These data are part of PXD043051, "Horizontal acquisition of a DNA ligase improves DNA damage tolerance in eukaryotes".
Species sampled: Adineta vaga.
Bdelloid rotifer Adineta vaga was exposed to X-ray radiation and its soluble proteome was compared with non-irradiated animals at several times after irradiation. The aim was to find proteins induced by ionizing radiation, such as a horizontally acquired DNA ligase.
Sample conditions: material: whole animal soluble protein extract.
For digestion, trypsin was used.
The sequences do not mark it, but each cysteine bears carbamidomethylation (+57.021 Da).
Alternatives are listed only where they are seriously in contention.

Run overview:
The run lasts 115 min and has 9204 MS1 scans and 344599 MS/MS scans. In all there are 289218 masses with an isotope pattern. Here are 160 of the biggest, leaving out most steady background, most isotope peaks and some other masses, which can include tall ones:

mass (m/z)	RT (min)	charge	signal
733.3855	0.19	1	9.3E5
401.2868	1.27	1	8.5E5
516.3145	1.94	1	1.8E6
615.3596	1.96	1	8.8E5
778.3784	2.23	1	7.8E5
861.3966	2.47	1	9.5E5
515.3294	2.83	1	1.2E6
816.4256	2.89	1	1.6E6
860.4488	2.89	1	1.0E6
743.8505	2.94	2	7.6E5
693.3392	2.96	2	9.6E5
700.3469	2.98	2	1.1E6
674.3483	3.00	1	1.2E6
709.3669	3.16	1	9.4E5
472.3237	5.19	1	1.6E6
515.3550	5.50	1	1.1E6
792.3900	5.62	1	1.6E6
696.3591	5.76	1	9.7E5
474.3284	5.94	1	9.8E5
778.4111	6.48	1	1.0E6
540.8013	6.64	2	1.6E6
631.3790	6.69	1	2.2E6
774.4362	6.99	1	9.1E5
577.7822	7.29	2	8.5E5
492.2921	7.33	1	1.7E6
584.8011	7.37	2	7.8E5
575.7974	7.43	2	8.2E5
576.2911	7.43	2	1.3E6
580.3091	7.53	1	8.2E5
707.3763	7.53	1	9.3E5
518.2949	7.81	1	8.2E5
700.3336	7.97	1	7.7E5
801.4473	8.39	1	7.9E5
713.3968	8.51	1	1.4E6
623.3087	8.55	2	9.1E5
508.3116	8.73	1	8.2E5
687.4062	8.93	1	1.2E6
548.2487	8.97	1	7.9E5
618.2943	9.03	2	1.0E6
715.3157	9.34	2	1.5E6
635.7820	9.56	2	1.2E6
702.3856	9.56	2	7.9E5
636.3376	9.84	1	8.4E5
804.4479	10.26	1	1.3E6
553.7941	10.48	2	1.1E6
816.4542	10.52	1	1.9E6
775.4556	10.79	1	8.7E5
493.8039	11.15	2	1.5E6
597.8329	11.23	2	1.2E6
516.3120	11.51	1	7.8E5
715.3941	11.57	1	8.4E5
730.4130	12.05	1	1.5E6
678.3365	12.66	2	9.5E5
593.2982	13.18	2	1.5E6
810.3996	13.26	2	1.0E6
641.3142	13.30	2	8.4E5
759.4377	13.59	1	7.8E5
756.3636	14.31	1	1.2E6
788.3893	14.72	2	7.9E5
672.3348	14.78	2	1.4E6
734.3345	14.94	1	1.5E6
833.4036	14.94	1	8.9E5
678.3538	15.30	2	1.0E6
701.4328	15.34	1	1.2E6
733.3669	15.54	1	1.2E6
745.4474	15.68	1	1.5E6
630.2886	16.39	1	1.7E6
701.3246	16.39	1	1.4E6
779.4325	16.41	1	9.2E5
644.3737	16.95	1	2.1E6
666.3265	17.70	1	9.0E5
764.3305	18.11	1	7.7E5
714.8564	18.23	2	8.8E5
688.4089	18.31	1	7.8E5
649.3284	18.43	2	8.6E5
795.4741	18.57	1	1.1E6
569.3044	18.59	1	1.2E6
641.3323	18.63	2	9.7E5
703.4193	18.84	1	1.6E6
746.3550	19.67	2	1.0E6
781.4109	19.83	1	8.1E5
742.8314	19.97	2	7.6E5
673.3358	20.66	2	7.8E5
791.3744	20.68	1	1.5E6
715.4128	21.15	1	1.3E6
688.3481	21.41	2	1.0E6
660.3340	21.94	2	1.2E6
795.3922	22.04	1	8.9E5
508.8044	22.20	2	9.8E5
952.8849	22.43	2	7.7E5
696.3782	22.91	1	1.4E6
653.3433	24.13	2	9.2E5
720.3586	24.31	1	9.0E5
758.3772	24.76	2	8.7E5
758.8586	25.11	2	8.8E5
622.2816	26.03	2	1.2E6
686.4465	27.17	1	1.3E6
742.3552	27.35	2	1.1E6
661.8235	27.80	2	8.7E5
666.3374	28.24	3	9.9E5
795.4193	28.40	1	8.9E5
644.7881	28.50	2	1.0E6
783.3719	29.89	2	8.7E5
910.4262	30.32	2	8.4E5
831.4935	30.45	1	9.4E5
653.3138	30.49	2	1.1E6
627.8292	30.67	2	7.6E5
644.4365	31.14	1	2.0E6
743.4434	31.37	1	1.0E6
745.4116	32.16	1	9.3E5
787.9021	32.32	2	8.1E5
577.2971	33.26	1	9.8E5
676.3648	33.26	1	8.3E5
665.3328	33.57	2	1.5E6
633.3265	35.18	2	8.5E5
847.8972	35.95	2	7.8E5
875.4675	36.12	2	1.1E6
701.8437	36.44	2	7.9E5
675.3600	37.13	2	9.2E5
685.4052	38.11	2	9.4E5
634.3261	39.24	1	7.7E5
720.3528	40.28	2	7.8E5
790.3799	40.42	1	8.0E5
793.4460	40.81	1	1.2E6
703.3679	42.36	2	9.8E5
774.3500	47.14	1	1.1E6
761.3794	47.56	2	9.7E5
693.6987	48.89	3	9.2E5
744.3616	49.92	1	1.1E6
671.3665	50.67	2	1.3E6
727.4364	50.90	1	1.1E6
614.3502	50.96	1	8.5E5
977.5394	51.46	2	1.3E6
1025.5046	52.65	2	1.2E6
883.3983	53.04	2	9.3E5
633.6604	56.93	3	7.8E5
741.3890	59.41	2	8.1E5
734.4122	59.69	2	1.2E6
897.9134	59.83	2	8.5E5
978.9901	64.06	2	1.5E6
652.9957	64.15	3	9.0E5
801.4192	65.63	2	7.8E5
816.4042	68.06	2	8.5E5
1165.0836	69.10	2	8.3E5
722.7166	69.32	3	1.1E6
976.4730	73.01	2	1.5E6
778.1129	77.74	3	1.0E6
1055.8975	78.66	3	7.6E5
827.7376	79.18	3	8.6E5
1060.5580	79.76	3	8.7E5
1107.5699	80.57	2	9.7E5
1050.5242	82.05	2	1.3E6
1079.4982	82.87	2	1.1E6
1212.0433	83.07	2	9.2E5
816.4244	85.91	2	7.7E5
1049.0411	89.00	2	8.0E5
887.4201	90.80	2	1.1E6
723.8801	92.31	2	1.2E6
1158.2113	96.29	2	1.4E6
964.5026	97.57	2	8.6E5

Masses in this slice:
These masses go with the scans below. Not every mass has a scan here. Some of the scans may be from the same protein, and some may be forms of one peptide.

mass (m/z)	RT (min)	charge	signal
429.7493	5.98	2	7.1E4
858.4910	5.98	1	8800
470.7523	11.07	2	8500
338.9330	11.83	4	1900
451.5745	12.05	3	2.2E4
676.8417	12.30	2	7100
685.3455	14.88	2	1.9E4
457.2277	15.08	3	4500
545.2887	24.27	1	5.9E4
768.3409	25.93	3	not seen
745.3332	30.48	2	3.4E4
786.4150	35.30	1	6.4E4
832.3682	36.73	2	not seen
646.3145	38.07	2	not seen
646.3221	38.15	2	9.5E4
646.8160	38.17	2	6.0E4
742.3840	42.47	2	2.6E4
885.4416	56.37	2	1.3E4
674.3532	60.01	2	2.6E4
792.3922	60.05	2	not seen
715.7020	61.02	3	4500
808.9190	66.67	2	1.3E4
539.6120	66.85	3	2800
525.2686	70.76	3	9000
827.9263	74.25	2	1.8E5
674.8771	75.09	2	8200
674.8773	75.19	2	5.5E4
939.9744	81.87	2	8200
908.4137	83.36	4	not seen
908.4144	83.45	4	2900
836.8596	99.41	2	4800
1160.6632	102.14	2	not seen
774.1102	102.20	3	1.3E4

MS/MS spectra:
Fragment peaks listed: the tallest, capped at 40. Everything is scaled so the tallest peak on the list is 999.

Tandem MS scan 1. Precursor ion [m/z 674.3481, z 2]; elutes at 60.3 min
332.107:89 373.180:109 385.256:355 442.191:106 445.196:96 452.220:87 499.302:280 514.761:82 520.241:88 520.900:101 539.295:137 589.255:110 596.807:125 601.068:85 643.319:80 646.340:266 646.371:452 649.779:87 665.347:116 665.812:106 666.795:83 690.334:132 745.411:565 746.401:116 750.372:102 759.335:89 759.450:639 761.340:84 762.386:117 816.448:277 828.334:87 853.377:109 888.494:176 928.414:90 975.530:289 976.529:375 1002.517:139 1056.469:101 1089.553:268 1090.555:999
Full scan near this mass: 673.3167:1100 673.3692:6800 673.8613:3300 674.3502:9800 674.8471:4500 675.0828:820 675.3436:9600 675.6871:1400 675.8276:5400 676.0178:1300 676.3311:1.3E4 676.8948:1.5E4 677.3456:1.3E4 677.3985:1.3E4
Top candidate: TGVDSELFNPIR, 99%
Fragment assignments:
ion	m/z
y3	385.256
b5-18	442.191
int DSEL	445.196
y4	499.302
b6	589.255
y5	646.371
prec-18^2	665.347
y6	759.450
y7	888.494
y8	975.530
y9	1090.555

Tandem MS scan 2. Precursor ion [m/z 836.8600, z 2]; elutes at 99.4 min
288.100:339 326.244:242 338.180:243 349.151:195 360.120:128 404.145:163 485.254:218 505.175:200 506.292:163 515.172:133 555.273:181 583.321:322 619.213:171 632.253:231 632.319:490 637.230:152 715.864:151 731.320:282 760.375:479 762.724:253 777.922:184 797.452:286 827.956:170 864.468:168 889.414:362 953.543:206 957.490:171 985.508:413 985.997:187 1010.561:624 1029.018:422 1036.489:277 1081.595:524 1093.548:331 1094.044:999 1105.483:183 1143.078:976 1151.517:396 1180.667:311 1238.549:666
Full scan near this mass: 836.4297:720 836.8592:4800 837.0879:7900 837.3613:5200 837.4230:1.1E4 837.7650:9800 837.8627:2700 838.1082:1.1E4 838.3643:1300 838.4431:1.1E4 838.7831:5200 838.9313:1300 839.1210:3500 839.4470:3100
Top candidate: [Acetyl]-MNFSDFEQFFYR, 99%
Fragment assignments:
ion	m/z
b2	288.100
y2	338.180
int NFS	349.151
y3	485.254
b4-17	505.175
b5-18	619.213
y4	632.319
b5	637.230
y5	760.375
y6	889.414
y7	1036.489
y8	1151.517
y9	1238.549
Looks chimeric with: IIVESSNDVCTIVAGGVTLHEAVK (3+, m/z 837.78): b3 326.244, y5 583.321, y7 797.452, y9 953.543, b9 957.490, y10 1010.561, y11 1081.595, y12 1180.667

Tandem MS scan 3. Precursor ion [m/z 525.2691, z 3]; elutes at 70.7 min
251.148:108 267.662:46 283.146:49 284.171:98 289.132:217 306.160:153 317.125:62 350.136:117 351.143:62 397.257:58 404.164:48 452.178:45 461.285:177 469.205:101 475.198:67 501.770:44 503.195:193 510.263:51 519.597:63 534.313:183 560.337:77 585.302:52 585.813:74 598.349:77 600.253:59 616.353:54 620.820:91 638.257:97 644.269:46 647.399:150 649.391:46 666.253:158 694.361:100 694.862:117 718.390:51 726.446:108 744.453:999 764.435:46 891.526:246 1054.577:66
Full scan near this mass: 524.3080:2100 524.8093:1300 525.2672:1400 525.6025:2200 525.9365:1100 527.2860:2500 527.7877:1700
Top candidate: WFADYFPIHLHK, 99%
Fragment assignments:
ion	m/z
int IH	251.148
y4^2	267.662
y2	284.171
a2	306.160
int ADY	350.136
y3	397.257
int PIHL	461.285
prec-17^3	519.597
y4	534.313
y9^2	585.302
int PIHLH	598.349
y10^2	620.820
y5	647.399
y11^2	694.361
y11^2 13C	694.862
y6	744.453
y7	891.526
y8	1054.577

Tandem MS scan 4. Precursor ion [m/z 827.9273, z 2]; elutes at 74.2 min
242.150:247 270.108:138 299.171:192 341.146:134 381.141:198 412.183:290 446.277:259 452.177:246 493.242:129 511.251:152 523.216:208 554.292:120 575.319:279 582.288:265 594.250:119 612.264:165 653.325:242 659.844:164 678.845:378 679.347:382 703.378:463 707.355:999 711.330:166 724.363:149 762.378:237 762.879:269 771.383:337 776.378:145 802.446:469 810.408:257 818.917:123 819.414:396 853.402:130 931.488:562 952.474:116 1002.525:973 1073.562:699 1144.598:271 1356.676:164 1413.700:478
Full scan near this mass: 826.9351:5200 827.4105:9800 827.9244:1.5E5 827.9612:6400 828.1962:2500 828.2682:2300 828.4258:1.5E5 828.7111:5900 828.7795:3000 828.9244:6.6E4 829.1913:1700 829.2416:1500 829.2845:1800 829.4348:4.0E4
Top candidate: LQGPDAAAEVQEWLK, 99%
Fragment assignments:
ion	m/z
b2	242.150
int GPD	270.108
b3	299.171
int GPDA	341.146
y3	446.277
b5-18	493.242
b5	511.251
a6	554.292
y4	575.319
b6	582.288
b7	653.325
y12^2	678.845
y12^2 13C	679.347
y5	703.378
y13^2	707.355
b8	724.363
y14-18^2	762.378
y14-18^2 13C	762.879
y14^2	771.383
y6	802.446
prec-18^2	818.917
prec-17^2	819.414
b9	853.402
y7	931.488
b10	952.474
y8	1002.525
y9	1073.562
y10	1144.598
y12	1356.676
y13	1413.700

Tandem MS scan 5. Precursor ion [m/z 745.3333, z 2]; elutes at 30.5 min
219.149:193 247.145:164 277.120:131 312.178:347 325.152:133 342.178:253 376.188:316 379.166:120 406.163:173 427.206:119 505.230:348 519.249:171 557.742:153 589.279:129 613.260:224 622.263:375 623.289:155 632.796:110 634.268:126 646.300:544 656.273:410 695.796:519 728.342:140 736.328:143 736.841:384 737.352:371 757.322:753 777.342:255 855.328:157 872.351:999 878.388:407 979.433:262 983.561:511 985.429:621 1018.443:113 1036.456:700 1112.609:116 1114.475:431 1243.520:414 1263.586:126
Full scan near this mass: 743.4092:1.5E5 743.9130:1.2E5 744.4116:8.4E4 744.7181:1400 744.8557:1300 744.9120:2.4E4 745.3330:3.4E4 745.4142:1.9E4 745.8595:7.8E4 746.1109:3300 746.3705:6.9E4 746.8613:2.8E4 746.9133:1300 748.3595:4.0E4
Top candidate: VFEELDTNDDHR, 99%
Fragment assignments:
ion	m/z
a2	219.149
b2	247.145
int FE	277.120
y2	312.178
b3	376.188
y6^2	379.166
int FEE	406.163
y3	427.206
b4	505.230
int FEEL	519.249
y9^2	557.742
y10-18^2	613.260
y10^2	622.263
y5	656.273
y11^2	695.796
prec-18^2	736.328
y6	757.322
y7-17	855.328
y7	872.351
y8	985.429
y9	1114.475
y10	1243.520
Looks chimeric with: LNGGLGTTMGCQGPK (2+, m/z 745.86): b4 342.178, y5 589.279, y6 646.300, y7 777.342, y8 878.388, y9 979.433, y10 1036.456, y13 1263.586

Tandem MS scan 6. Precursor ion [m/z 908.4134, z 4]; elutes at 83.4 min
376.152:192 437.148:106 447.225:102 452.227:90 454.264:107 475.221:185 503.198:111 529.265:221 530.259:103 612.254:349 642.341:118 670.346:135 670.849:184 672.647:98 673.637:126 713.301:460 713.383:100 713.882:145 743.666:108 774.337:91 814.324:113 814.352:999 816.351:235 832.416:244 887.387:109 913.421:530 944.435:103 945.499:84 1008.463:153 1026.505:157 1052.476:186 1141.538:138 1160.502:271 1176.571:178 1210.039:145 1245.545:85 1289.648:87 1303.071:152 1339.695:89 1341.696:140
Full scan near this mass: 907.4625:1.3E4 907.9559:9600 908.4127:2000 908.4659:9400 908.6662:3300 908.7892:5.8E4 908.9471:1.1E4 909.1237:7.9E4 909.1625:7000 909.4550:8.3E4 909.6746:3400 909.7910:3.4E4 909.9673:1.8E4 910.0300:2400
Top candidate: FCEEFFPGHHPQIFLESCGVADLVTTCYGGR, 90%
Fragment assignments:
ion	m/z
b3	437.148
y4	452.227
y5	612.254
b16^3	672.647
y6	713.301
y7	814.352
b14^2	887.387
y8	913.421
b16^2	1008.463
y9	1026.505
y10	1141.538
b19^2	1160.502
b20^2	1210.039
b21^2	1245.545
b22^2	1303.071

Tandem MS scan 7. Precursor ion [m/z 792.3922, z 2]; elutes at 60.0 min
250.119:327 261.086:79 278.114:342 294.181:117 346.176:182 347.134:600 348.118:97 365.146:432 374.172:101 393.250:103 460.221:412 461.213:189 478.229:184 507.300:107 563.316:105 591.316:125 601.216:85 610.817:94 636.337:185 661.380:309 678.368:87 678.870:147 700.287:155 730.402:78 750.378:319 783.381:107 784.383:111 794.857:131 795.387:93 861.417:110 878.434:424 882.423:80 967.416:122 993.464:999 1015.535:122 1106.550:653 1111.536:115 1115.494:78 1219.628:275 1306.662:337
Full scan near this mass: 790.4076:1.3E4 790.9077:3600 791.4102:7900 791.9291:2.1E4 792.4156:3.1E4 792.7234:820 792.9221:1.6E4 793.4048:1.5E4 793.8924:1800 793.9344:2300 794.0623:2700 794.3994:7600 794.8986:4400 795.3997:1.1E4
Top candidate: NYSLLDQNENVFK, 99%
Fragment assignments:
ion	m/z
a2	250.119
b2-17	261.086
b2	278.114
y2	294.181
b3-18	347.134
b3-17	348.118
b3	365.146
y3	393.250
b4-18	460.221
b4	478.229
a5	563.316
b5	591.316
y5	636.337
y6	750.378
prec-18^2	783.381
y7-17	861.417
y7	878.434
y8	993.464
y9	1106.550
y10	1219.628
y11	1306.662

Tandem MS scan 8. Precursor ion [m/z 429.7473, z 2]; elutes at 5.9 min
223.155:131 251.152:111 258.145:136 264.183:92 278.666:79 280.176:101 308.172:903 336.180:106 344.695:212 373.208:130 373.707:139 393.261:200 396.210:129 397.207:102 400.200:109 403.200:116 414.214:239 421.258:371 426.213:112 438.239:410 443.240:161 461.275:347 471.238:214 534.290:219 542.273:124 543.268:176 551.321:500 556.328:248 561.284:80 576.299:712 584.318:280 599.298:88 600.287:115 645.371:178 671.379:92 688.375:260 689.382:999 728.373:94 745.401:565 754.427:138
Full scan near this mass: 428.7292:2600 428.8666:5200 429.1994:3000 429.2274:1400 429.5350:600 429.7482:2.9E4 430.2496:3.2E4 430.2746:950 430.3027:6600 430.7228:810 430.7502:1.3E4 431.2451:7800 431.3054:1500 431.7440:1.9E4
Top candidate: LGHLYQK, 95%
Fragment assignments:
ion	m/z
int HL-28	223.155
int HL	251.152
y2-17	258.145
a3	280.176
b3	308.172
y5-17^2	336.180
y5^2	344.695
y6^2	373.208
a4	393.261
int HLY	414.214
b4	421.258
y3	438.239
int GHLY	471.238
y4-17	534.290
int HLYQ	542.273
y4	551.321
a5	556.328
b5	584.318
y5	688.375
y6-17	728.373
y6	745.401

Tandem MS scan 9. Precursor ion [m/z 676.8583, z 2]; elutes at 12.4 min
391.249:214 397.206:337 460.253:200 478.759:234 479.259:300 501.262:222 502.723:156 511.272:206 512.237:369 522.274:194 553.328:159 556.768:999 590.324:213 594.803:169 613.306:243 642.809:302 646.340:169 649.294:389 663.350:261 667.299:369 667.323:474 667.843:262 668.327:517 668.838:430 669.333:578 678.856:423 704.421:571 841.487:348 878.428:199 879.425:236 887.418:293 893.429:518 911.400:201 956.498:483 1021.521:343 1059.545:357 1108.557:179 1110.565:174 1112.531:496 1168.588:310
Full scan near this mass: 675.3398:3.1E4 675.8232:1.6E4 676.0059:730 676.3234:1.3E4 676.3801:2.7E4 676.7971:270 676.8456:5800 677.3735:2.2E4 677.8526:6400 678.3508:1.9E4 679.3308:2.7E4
Top candidate: HRPSIIHDSYK, 95%
Fragment assignments:
ion	m/z
y3	397.206
b8^2	478.759
int IIHD	479.259
y4	512.237
b9^2	522.274
b10-18^2	594.803
y5	649.294
int PSIIHD	663.350
prec-18^2	667.843
b6	704.421
b7	841.487
b8	956.498
y9	1059.545

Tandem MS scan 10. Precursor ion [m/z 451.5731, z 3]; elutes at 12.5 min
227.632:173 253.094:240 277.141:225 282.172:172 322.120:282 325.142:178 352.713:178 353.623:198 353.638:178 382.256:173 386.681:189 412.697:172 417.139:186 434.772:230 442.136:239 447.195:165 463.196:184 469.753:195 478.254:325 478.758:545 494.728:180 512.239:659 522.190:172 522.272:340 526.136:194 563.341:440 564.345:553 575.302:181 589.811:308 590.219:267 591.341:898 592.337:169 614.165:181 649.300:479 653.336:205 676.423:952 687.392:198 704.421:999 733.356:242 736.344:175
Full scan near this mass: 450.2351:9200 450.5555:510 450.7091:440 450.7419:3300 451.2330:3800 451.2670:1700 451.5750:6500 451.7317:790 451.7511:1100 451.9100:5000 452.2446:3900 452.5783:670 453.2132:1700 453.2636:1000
Same neutral mass as scan 9, at another charge and at about the same time. Shared peaks include scan 9's b6, b8^2, b9^2, y4 and y5.
Top candidate: HRPSIIHDSYK, 95%
Fragment assignments:
ion	m/z
int HD	253.094
b2-17	277.141
b6^2	352.713
b8-18^2	469.753
b4	478.254
b8^2	478.758
y4	512.239
b9^2	522.272
a5	563.341
b5	591.341
y5	649.300
a6	676.423
b6-17	687.392
b6	704.421

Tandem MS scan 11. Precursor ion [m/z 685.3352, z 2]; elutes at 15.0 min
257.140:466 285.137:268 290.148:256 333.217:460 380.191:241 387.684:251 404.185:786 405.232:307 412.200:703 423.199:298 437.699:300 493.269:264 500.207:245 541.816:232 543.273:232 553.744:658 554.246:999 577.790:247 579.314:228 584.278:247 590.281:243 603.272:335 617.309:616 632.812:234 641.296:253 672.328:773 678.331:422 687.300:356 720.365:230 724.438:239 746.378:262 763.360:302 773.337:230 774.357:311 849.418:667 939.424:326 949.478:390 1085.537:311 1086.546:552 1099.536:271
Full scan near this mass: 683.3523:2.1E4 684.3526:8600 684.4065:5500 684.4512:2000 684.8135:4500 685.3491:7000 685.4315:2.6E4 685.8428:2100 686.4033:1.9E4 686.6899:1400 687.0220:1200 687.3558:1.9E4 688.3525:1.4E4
Top candidate: HFHVHDTYSVK, 95%
Fragment assignments:
ion	m/z
a2	257.140
b2	285.137
y3	333.217
b3-18	404.185
b7^2	437.699
y9^2	543.273
b9-18^2	553.744
y5-18	579.314
b10-18^2	603.272
b6	773.337
y7	849.418
y9	1085.537

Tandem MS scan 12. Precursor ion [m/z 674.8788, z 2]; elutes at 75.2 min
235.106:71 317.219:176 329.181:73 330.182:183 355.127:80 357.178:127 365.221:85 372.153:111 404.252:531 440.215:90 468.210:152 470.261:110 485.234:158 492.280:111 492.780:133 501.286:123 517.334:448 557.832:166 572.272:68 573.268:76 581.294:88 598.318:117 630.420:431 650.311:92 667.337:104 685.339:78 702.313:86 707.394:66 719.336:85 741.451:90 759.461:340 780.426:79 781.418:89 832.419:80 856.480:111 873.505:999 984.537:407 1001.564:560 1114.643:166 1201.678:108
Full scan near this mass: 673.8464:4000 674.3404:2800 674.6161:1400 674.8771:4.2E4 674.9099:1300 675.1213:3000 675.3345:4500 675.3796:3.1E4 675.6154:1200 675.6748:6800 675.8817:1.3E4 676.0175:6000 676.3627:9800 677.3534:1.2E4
Top candidate: FSIQNELLSLGK, 99%
Fragment assignments:
ion	m/z
b2	235.106
y3	317.219
int SIQ	329.181
b3-18	330.182
int NEL	357.178
int QNE	372.153
y4	404.252
int NELL	470.261
int IQNE	485.234
y9-18^2	492.280
y9-18^2 13C	492.780
y9^2	501.286
y5	517.334
y10^2	557.832
b5-17	573.268
y6	630.420
b6-17	702.313
b6	719.336
y7-18	741.451
y7	759.461
b7	832.419
y8-17	856.480
y8	873.505
y9-17	984.537
y9	1001.564
y10	1114.643
y11	1201.678

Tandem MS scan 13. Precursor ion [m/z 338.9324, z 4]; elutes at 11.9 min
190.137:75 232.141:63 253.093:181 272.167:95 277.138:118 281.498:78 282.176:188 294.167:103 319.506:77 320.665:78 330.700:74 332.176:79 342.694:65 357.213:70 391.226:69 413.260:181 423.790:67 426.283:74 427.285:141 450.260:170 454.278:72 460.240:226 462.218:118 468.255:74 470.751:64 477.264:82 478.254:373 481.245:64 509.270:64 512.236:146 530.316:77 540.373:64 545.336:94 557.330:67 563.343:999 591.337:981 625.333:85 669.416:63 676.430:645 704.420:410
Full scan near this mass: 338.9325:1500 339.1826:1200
Same neutral mass as scan 10, in a different charge state. Shared peaks include scan 10's b4, b5, b6 and y4.
Top candidate: HRPSIIHDSYK, 95%
Fragment assignments:
ion	m/z
b2-17	277.138
b2	294.167
b8^3	319.506
b3	391.226
a4	450.260
int RPSI	454.278
b4-18	460.240
b4	478.254
y4	512.236
a5	563.343
b5	591.337
a6	676.430
b6	704.420

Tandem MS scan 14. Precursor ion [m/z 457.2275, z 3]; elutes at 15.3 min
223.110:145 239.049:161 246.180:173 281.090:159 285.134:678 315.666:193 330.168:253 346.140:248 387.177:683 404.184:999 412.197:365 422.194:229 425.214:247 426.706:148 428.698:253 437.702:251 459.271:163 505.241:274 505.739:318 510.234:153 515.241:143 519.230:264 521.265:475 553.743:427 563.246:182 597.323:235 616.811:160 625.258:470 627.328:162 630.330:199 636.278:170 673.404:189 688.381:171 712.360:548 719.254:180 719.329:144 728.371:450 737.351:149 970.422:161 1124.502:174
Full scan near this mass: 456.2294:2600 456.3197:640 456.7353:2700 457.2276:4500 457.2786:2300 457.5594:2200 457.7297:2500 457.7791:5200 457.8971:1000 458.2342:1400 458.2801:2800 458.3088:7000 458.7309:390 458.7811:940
Top candidate: HFHVHDTYSVK, 99%
Fragment assignments:
ion	m/z
y2	246.180
b2	285.134
b6^2	387.177
b3-18	404.184
b3	422.194
y7^2	425.214
b7-18^2	428.698
b7^2	437.702
b8-18^2	510.234
b8^2	519.230
b4	521.265
b9-18^2	553.743
y5	597.323
y10^2	616.811
y6	712.360
b9	1124.502

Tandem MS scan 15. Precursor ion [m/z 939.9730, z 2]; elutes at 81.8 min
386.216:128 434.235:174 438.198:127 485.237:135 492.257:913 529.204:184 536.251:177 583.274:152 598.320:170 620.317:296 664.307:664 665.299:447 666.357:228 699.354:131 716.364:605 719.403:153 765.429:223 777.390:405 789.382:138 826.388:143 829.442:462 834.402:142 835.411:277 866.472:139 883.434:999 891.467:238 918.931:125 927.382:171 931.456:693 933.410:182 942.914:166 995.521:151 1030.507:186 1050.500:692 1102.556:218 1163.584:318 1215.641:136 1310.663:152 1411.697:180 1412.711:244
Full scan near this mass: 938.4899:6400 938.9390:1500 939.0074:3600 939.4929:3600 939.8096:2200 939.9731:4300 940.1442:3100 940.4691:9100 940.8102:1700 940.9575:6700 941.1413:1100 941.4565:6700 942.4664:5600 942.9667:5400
Top candidate: no confident match

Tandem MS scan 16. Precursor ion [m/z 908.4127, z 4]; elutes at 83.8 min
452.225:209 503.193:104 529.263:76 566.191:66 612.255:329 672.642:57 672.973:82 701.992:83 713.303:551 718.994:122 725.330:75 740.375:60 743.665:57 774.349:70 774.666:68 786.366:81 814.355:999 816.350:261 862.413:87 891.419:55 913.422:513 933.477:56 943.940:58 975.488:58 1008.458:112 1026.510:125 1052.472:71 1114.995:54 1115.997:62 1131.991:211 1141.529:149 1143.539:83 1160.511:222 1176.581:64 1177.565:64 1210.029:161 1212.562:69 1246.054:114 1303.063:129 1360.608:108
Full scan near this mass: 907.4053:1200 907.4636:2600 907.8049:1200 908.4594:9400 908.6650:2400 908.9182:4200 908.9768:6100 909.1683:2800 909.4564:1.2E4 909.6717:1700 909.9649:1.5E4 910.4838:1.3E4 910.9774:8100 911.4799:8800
The same precursor as scan 6 and at about the same time. The peaks in common include scan 6's b22^2, y4, y5, y6, y7, y8, y9 and y10.
Top candidate: FCEEFFPGHHPQIFLESCGVADLVTTCYGGR, 90%
Fragment assignments:
ion	m/z
y4	452.225
b4	566.191
y5	612.255
b16^3	672.642
b16^3 13C	672.973
y6	713.303
y7	814.355
y8	913.422
b15^2	943.940
b16^2	1008.458
y9	1026.510
b18^2	1131.991
y10	1141.529
b19^2	1160.511
b20^2	1210.029
y11	1212.562
b22^2	1303.063

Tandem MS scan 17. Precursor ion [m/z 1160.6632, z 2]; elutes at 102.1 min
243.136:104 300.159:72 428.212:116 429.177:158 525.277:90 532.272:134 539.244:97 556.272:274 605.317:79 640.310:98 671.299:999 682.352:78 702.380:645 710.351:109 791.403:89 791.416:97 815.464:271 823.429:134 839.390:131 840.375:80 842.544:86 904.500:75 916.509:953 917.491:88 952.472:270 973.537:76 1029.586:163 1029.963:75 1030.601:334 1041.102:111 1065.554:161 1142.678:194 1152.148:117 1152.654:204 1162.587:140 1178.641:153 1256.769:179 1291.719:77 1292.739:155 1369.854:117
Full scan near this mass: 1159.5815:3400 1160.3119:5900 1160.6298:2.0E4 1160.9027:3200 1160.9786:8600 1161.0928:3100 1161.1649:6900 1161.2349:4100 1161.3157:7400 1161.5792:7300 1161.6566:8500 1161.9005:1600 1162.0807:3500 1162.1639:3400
Top candidate: unidentified

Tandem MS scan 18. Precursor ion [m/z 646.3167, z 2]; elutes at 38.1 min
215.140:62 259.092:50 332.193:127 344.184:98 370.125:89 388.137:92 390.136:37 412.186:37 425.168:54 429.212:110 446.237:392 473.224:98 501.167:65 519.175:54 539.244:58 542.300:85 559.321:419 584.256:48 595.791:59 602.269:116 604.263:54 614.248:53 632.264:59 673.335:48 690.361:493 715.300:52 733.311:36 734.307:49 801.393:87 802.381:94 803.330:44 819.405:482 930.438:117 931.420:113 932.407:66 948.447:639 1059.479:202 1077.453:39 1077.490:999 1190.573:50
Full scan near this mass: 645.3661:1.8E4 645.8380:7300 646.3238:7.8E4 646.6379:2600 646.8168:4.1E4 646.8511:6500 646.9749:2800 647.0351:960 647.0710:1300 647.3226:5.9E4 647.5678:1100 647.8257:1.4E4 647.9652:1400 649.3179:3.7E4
Top candidate: TLEEEMLNGQK, 99%
Fragment assignments:
ion	m/z
b2	215.140
int EE	259.092
y3	332.193
b3	344.184
int EEE-18	370.125
int EEE	388.137
int EEM	390.136
y4-17	429.212
y4	446.237
b4	473.224
int EEEM	519.175
y9^2	539.244
y5-17	542.300
y5	559.321
b5-18	584.256
y10^2	595.791
b5	602.269
y6-17	673.335
y6	690.361
b6-18	715.300
b6	733.311
y7-18	801.393
y7-17	802.381
y7	819.405
y8-18	930.438
y8-17	931.420
y8	948.447
y9-18	1059.479
y9	1077.490
y10	1190.573

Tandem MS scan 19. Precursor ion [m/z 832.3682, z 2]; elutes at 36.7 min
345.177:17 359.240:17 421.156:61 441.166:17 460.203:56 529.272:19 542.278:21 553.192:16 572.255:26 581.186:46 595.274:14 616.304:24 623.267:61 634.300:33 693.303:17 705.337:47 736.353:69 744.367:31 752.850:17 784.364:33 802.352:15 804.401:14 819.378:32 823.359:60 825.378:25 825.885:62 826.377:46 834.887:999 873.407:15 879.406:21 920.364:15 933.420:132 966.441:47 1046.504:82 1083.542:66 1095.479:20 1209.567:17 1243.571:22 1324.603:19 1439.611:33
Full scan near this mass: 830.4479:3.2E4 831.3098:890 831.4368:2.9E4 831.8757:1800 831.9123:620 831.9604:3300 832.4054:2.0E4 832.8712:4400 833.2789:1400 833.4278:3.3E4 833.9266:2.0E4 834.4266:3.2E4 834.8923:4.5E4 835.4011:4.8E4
Top candidate: CPYCPLEQSPADAR, 90%
Fragment assignments:
ion	m/z
b3	421.156
y5	529.272
y10^2	542.278
a4	553.192
b4	581.186
y6	616.304
y7	744.367
prec-18^2	823.359
y8	873.407
b7	920.364
y10	1083.542
y11	1243.571

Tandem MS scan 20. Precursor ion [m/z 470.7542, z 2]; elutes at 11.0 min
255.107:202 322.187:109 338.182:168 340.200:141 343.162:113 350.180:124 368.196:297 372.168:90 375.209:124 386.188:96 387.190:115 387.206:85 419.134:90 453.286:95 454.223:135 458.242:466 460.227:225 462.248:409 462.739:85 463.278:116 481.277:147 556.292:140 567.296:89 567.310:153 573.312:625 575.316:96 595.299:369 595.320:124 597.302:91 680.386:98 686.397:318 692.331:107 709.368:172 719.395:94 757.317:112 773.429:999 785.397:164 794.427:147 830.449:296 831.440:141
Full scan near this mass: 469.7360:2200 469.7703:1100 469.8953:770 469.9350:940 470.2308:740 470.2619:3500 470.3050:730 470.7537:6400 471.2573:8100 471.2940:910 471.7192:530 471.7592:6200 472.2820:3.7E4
Top candidate: unassigned

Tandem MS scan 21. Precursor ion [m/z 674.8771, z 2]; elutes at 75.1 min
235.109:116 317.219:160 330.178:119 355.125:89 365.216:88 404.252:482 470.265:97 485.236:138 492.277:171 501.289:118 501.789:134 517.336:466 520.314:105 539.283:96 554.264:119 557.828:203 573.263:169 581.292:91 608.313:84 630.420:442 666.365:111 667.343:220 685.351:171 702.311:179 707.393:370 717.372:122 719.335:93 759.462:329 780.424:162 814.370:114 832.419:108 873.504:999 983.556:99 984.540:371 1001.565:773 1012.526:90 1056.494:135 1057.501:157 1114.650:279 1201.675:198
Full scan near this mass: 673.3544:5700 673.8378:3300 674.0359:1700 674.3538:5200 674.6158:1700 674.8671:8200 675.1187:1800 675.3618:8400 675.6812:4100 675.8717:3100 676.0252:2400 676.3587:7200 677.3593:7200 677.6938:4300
The same precursor as scan 12 and at about the same time. Shared peaks include scan 12's y6, y7, y8, y9, y9^2, y10, y10^2 and y11.
Top candidate: FSIQNELLSLGK, 99%
Fragment assignments:
ion	m/z
b2	235.109
y3	317.219
b3-18	330.178
y4	404.252
int NELL	470.265
int IQNE	485.236
y9-18^2	492.277
y9^2	501.289
y9^2 13C	501.789
y5	517.336
y10^2	557.828
b5-17	573.263
y6	630.420
prec-17^2	666.365
b6-17	702.311
b6	719.335
y7	759.462
b7	832.419
y8	873.504
y9-18	983.556
y9-17	984.540
y9	1001.565
y10	1114.650
y11	1201.675

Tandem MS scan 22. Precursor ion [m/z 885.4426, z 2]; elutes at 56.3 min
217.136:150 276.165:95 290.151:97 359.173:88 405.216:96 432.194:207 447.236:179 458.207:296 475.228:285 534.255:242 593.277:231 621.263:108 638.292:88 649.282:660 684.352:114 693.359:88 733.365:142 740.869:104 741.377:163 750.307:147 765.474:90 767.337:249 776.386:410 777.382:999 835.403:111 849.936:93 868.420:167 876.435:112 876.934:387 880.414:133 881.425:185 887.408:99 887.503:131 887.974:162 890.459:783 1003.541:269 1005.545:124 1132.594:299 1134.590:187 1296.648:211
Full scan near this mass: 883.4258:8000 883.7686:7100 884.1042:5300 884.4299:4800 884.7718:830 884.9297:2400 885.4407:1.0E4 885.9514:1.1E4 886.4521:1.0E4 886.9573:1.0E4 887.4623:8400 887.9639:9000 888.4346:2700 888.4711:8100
Top candidate: AFANAYEILKDEETR, 99%
Fragment assignments:
ion	m/z
y2	276.165
b3	290.151
y3	405.216
a5	447.236
b5-17	458.207
b5	475.228
y4	534.255
b6-17	621.263
b6	638.292
y5	649.282
y12^2	740.869
y12^2 13C	741.377
b7-17	750.307
b7	767.337
y13^2	776.386
y6	777.382
y14^2	849.936
prec-18^2	876.435
prec-17^2	876.934
b8	880.414
y7	890.459
y8	1003.541
y9	1132.594

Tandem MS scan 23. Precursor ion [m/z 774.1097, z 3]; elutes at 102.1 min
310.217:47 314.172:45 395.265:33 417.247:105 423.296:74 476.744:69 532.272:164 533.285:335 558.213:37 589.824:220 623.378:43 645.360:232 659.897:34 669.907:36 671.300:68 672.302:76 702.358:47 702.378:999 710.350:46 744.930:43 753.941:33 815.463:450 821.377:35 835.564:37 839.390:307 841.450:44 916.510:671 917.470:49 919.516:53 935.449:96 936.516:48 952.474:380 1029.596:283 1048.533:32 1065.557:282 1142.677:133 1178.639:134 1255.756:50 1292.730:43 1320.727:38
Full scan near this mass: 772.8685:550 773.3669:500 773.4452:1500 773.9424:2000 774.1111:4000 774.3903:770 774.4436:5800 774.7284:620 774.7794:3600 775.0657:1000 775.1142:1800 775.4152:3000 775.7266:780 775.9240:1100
Top candidate: none found

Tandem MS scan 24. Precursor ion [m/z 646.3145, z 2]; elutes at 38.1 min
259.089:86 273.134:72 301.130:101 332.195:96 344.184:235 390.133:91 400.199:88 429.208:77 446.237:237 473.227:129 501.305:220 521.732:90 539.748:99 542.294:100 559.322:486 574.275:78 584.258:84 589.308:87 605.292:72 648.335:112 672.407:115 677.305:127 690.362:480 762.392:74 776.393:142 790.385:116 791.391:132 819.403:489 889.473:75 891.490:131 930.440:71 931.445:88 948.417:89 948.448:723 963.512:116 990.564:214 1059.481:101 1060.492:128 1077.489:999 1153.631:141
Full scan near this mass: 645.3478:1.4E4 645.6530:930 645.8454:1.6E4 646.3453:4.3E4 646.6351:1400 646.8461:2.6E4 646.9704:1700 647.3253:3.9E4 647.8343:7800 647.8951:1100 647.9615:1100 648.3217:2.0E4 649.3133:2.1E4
The same precursor as scan 18 and at about the same time. Shared peaks include that scan's b4, y3, y4, y5, y6, y7, y8 and y9.
Top candidate: TLEEEMLNGQK, 99%
Fragment assignments:
ion	m/z
y3	332.195
b3	344.184
int EEM	390.133
y4-17	429.208
y4	446.237
b4	473.227
y5-17	542.294
y5	559.322
b5-18	584.258
y6	690.362
y7	819.403
y8-18	930.440
y8	948.448
y9-18	1059.481
y9-18 13C	1060.492
y9	1077.489
Looks chimeric with: HYVGYGLPLSGK (2+, m/z 645.85): b2 301.130, b3 400.199, y5 501.305, b6 677.305, b7 790.385, y9 891.490, y10 990.564, y11 1153.631

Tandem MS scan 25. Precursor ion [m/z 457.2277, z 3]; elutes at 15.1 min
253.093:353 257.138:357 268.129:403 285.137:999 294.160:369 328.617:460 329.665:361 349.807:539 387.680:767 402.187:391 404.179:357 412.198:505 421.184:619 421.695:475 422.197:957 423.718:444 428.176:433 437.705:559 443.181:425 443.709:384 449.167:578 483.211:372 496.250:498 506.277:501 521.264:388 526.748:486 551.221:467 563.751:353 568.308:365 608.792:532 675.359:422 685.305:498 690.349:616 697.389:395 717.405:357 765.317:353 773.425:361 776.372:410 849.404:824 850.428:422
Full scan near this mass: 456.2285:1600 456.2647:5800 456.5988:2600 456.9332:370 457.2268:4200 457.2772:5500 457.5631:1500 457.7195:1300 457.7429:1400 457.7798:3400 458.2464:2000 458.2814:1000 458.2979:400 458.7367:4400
Same precursor as scan 14 and at about the same time. Recurring here: that scan's b2, b3, b4 and b7^2.
Top candidate: HFHVHDTYSVK, 95%
Fragment assignments:
ion	m/z
a2	257.138
b2	285.137
b5^2	329.665
b3-18	404.179
b3	422.197
b7^2	437.705
b4	521.264
y7	849.404

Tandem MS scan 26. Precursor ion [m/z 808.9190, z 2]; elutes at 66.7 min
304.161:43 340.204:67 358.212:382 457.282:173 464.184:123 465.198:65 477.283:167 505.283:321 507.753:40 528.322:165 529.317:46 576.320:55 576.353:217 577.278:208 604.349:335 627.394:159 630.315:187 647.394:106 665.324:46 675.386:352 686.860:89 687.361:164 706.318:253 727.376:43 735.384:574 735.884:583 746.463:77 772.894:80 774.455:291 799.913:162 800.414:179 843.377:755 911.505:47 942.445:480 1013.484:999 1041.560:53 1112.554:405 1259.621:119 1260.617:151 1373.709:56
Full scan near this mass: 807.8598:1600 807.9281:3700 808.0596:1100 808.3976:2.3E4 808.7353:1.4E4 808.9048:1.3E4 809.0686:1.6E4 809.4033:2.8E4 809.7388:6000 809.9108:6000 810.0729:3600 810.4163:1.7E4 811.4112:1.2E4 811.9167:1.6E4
Top candidate: FPLFVAVHEICER, 99%
Fragment assignments:
ion	m/z
y2	304.161
b3-18	340.204
b3	358.212
int PLFV	457.282
a4	477.283
b4	505.283
int PLFVA	528.322
a5	576.353
y4	577.278
b5	604.349
y10^2	630.315
a6	647.394
b6	675.386
y11^2	686.860
y5	706.318
y12^2	735.384
y12^2 13C	735.884
a7	746.463
b7	774.455
prec-18^2	799.913
prec-18^2 13C	800.414
y6	843.377
b8	911.505
y7	942.445
y8	1013.484
y9	1112.554
y10	1259.621
y10 13C	1260.617

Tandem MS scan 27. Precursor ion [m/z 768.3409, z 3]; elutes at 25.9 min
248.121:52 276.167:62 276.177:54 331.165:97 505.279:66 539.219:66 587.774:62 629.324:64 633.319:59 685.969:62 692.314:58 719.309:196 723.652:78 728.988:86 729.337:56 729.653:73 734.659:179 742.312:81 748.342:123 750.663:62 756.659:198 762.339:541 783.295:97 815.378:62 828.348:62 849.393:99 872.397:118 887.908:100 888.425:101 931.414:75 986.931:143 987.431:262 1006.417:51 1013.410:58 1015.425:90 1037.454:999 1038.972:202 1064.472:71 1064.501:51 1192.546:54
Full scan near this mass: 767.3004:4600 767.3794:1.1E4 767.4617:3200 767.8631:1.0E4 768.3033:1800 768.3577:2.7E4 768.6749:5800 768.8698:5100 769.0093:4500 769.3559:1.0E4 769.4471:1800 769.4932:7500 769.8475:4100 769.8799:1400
Top candidate: not identified

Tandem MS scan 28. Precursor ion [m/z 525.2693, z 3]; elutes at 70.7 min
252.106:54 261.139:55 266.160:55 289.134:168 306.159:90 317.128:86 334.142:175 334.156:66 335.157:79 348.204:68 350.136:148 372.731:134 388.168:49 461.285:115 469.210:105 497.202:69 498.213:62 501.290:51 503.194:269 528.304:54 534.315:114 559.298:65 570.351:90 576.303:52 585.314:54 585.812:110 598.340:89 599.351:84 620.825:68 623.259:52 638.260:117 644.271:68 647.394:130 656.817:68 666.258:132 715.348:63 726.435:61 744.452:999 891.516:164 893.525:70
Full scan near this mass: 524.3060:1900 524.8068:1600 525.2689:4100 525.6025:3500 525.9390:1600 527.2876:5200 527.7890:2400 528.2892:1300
Same precursor as scan 3 and at about the same time. Recurring here: that scan's y4, y5, y6, y7, y9^2 and y10^2.
Top candidate: WFADYFPIHLHK, 99%
Fragment assignments:
ion	m/z
y2-18	266.160
a2	306.159
int FAD	334.142
b2	334.156
int PIH	348.204
int ADY	350.136
y6^2	372.731
int PIHL	461.285
int FADY	497.202
int IHLH	501.290
y4	534.315
y9-18^2	576.303
y9^2	585.314
y10^2	620.825
y5	647.394
y6	744.452
y7	891.516

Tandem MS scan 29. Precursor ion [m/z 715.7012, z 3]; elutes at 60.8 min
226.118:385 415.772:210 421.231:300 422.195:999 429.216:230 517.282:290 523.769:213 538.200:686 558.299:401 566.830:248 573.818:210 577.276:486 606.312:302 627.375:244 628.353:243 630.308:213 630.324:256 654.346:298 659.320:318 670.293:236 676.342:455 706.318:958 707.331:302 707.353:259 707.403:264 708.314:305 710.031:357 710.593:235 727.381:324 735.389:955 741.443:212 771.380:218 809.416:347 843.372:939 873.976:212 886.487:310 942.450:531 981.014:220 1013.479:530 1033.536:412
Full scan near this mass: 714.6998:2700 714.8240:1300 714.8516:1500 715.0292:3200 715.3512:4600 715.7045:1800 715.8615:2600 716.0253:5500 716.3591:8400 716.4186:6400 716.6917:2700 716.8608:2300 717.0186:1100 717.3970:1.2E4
Compared with scan 26, the neutral mass is about 528.26 Da heavier. Recurring here: scan 26's y4, y5, y6, y7, y8, y10^2 and y12^2. Shifted by that mass: that scan's b3 to 886.487 (b8 here), b4 to 1033.536 (b9 here).
Top candidate: GQTNKFPLFVAVHEICER, 90%
Fragment assignments:
ion	m/z
y6^2	422.195
b9^2	517.282
b10-17^2	558.299
y4	577.276
y10^2	630.308
b6-17	659.320
b6	676.342
y5	706.318
prec-17^3	710.031
y12^2	735.389
y6	843.372
b8	886.487
y7	942.450
y8	1013.479
b9	1033.536

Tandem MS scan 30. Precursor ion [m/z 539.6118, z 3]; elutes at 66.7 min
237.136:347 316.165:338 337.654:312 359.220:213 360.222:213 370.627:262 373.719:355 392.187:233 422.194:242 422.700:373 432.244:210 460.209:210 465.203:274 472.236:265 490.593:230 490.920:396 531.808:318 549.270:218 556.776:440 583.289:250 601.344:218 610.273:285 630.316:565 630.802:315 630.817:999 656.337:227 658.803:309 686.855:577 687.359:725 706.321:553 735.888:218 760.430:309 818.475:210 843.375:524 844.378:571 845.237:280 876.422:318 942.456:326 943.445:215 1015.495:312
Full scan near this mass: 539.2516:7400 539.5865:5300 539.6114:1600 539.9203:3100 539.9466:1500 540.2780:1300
The same neutral mass as scan 26, in a different charge state and at about the same time. Shared peaks include scan 26's y5, y6, y7, y10^2 and y11^2.
Top candidate: FPLFVAVHEICER, 99%
Fragment assignments:
ion	m/z
y6^2	422.194
y12^3	490.593
y9^2	556.776
y10^2	630.316
y11^2	686.855
y11^2 13C	687.359
y5	706.321
y6	843.375
y7	942.456

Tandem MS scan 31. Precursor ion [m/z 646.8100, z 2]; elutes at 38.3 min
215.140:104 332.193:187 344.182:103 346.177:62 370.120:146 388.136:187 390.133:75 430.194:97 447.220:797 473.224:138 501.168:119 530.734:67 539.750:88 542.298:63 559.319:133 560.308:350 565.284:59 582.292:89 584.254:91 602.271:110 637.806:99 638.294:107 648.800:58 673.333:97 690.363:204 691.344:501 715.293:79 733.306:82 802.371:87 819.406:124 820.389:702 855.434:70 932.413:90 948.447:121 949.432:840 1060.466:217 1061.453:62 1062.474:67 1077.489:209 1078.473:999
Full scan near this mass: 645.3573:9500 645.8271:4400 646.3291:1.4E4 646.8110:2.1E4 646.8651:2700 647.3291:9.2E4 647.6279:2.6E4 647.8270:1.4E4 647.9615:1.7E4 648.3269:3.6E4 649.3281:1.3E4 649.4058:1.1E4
Against scan 18, this peptide measures about 0.99 Da heavier. Recurring here: that scan's b2, b3, b4, b5, b6 and y3. Shifted by that mass: scan 18's y4 to 447.220, y5 to 560.308, y6 to 691.344, y7 to 820.389, y8 to 949.432.
Top candidate: TLEEEMLN[Deamidated]GQK, 98%
Fragment assignments:
ion	m/z
b2	215.140
y3	332.193
b3	344.182
y6^2	346.177
int EEE	388.136
int EEM	390.133
y4-17	430.194
y4	447.220
b4	473.224
y9-18^2	530.734
y5	560.308
b5-18	584.254
b5	602.271
prec-18^2	637.806
prec-17^2	638.294
y6	691.344
b6-18	715.293
b6	733.306
y7-18	802.371
y7	820.389
y8-17	932.413
y8	949.432
y9-18	1060.466
y9-17	1061.453
y9	1078.473

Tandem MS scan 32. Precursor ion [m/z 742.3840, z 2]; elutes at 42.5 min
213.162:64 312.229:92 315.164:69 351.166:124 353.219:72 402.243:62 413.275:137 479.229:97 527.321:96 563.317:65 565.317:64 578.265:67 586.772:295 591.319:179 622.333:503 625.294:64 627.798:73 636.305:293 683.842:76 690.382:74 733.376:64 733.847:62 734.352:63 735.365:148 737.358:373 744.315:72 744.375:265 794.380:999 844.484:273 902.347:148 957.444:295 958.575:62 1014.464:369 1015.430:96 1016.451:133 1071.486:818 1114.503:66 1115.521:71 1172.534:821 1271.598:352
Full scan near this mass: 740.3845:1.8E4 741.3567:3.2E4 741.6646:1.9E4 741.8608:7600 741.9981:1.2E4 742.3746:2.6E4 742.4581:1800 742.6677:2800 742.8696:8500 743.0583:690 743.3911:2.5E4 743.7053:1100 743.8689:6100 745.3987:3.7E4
Top candidate: VLVTGGYNDMTSVK, 90%
Fragment assignments:
ion	m/z
b2	213.162
b3	312.229
b4	413.275
y8^2	479.229
b6	527.321
y11-17^2	578.265
y11^2	586.772
y12-17^2	627.798
y12^2	636.305
y13-18^2	683.842
b7	690.382
prec-18^2	733.376
y7	794.380
y8	957.444
y9	1014.464
y10	1071.486
y11	1172.534
y12	1271.598

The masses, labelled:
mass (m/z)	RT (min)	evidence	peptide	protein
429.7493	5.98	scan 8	LGHLYQK	Uncharacterized protein (A0A813ME70)
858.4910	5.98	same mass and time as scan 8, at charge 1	LGHLYQK	Uncharacterized protein (A0A813ME70)
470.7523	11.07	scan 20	unknown	-
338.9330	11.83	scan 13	HRPSIIHDSYK	Uncharacterized protein (A0A813ME70)
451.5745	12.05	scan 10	HRPSIIHDSYK	Uncharacterized protein (A0A813ME70)
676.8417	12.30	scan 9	HRPSIIHDSYK	Uncharacterized protein (A0A813ME70)
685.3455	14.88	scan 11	HFHVHDTYSVK	Uncharacterized protein (A0A813ME70)
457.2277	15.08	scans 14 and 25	HFHVHDTYSVK	Uncharacterized protein (A0A813ME70)
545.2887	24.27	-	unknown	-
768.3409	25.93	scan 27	unknown	-
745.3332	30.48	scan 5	VFEELDTNDDHR	Glycerol-3-phosphate dehydrogenase [NAD(+)] (A0A813S0G9)
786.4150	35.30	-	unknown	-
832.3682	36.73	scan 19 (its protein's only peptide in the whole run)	CPYCPLEQSPADAR	RMD5-like protein (A0A813RI93) (rests on one peptide)
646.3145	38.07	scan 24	TLEEEMLNGQK	Glycerol-3-phosphate dehydrogenase [NAD(+)] (A0A813S0G9)
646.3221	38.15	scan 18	TLEEEMLNGQK	Glycerol-3-phosphate dehydrogenase [NAD(+)] (A0A813S0G9)
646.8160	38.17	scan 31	TLEEEMLN[Deamidated]GQK	Glycerol-3-phosphate dehydrogenase [NAD(+)] (A0A813S0G9)
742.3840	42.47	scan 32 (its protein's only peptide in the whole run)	VLVTGGYNDMTSVK	Uncharacterized protein (A0A813RET0) (rests on one peptide)
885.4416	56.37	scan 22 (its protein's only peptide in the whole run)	AFANAYEILKDEETR	J domain-containing protein (A0A816BTC4) (rests on one peptide)
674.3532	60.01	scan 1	TGVDSELFNPIR	Uncharacterized protein (A0A814FKN8)
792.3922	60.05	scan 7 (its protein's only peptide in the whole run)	NYSLLDQNENVFK	Protein XRP2 (A0A815TNN1) (rests on one peptide)
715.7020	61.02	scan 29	GQTNKFPLFVAVHEICER	Glycerol-3-phosphate dehydrogenase [NAD(+)] (A0A813S0G9)
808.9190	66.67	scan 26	FPLFVAVHEICER	Glycerol-3-phosphate dehydrogenase [NAD(+)] (A0A813S0G9)
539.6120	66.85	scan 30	FPLFVAVHEICER	Glycerol-3-phosphate dehydrogenase [NAD(+)] (A0A813S0G9)
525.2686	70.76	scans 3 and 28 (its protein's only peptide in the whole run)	WFADYFPIHLHK	Acyltransferase (A0A813PZ51) (rests on one peptide)
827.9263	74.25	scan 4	LQGPDAAAEVQEWLK	Glycerol-3-phosphate dehydrogenase [NAD(+)] (A0A813S0G9)
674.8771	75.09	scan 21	FSIQNELLSLGK	Uncharacterized protein (A0A813ME70)
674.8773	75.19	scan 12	FSIQNELLSLGK	Uncharacterized protein (A0A813ME70)
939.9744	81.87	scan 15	unknown	-
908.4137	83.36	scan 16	FCEEFFPGHHPQIFLESCGVADLVTTCYGGR	Glycerol-3-phosphate dehydrogenase [NAD(+)] (A0A813S0G9)
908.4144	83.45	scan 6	FCEEFFPGHHPQIFLESCGVADLVTTCYGGR	Glycerol-3-phosphate dehydrogenase [NAD(+)] (A0A813S0G9)
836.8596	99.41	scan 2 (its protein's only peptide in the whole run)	[Acetyl]-MNFSDFEQFFYR	IRG-type G domain-containing protein (A0A819E8M3) (rests on one peptide)
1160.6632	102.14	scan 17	unknown	-
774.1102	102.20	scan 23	unknown	-

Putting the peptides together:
- Scans 4, 5, 6, 16, 18, 24, 26, 29, 30 and 31: 6 peptides of Glycerol-3-phosphate dehydrogenase [NAD(+)] (XAT740_LOCUS2355, A0A813S0G9, Adineta ricciae). These scans cover residues 241-271, 288-313, 316-333 and 445-456 of its 548 residues.
- Scans 8, 9, 10, 11, 12, 13, 14, 21 and 25: 4 peptides of Uncharacterized protein (EDS130_LOCUS143, A0A813ME70, Adineta ricciae). These scans cover residues 55-66, 84-90, 107-117 and 153-163 of its 186 residues.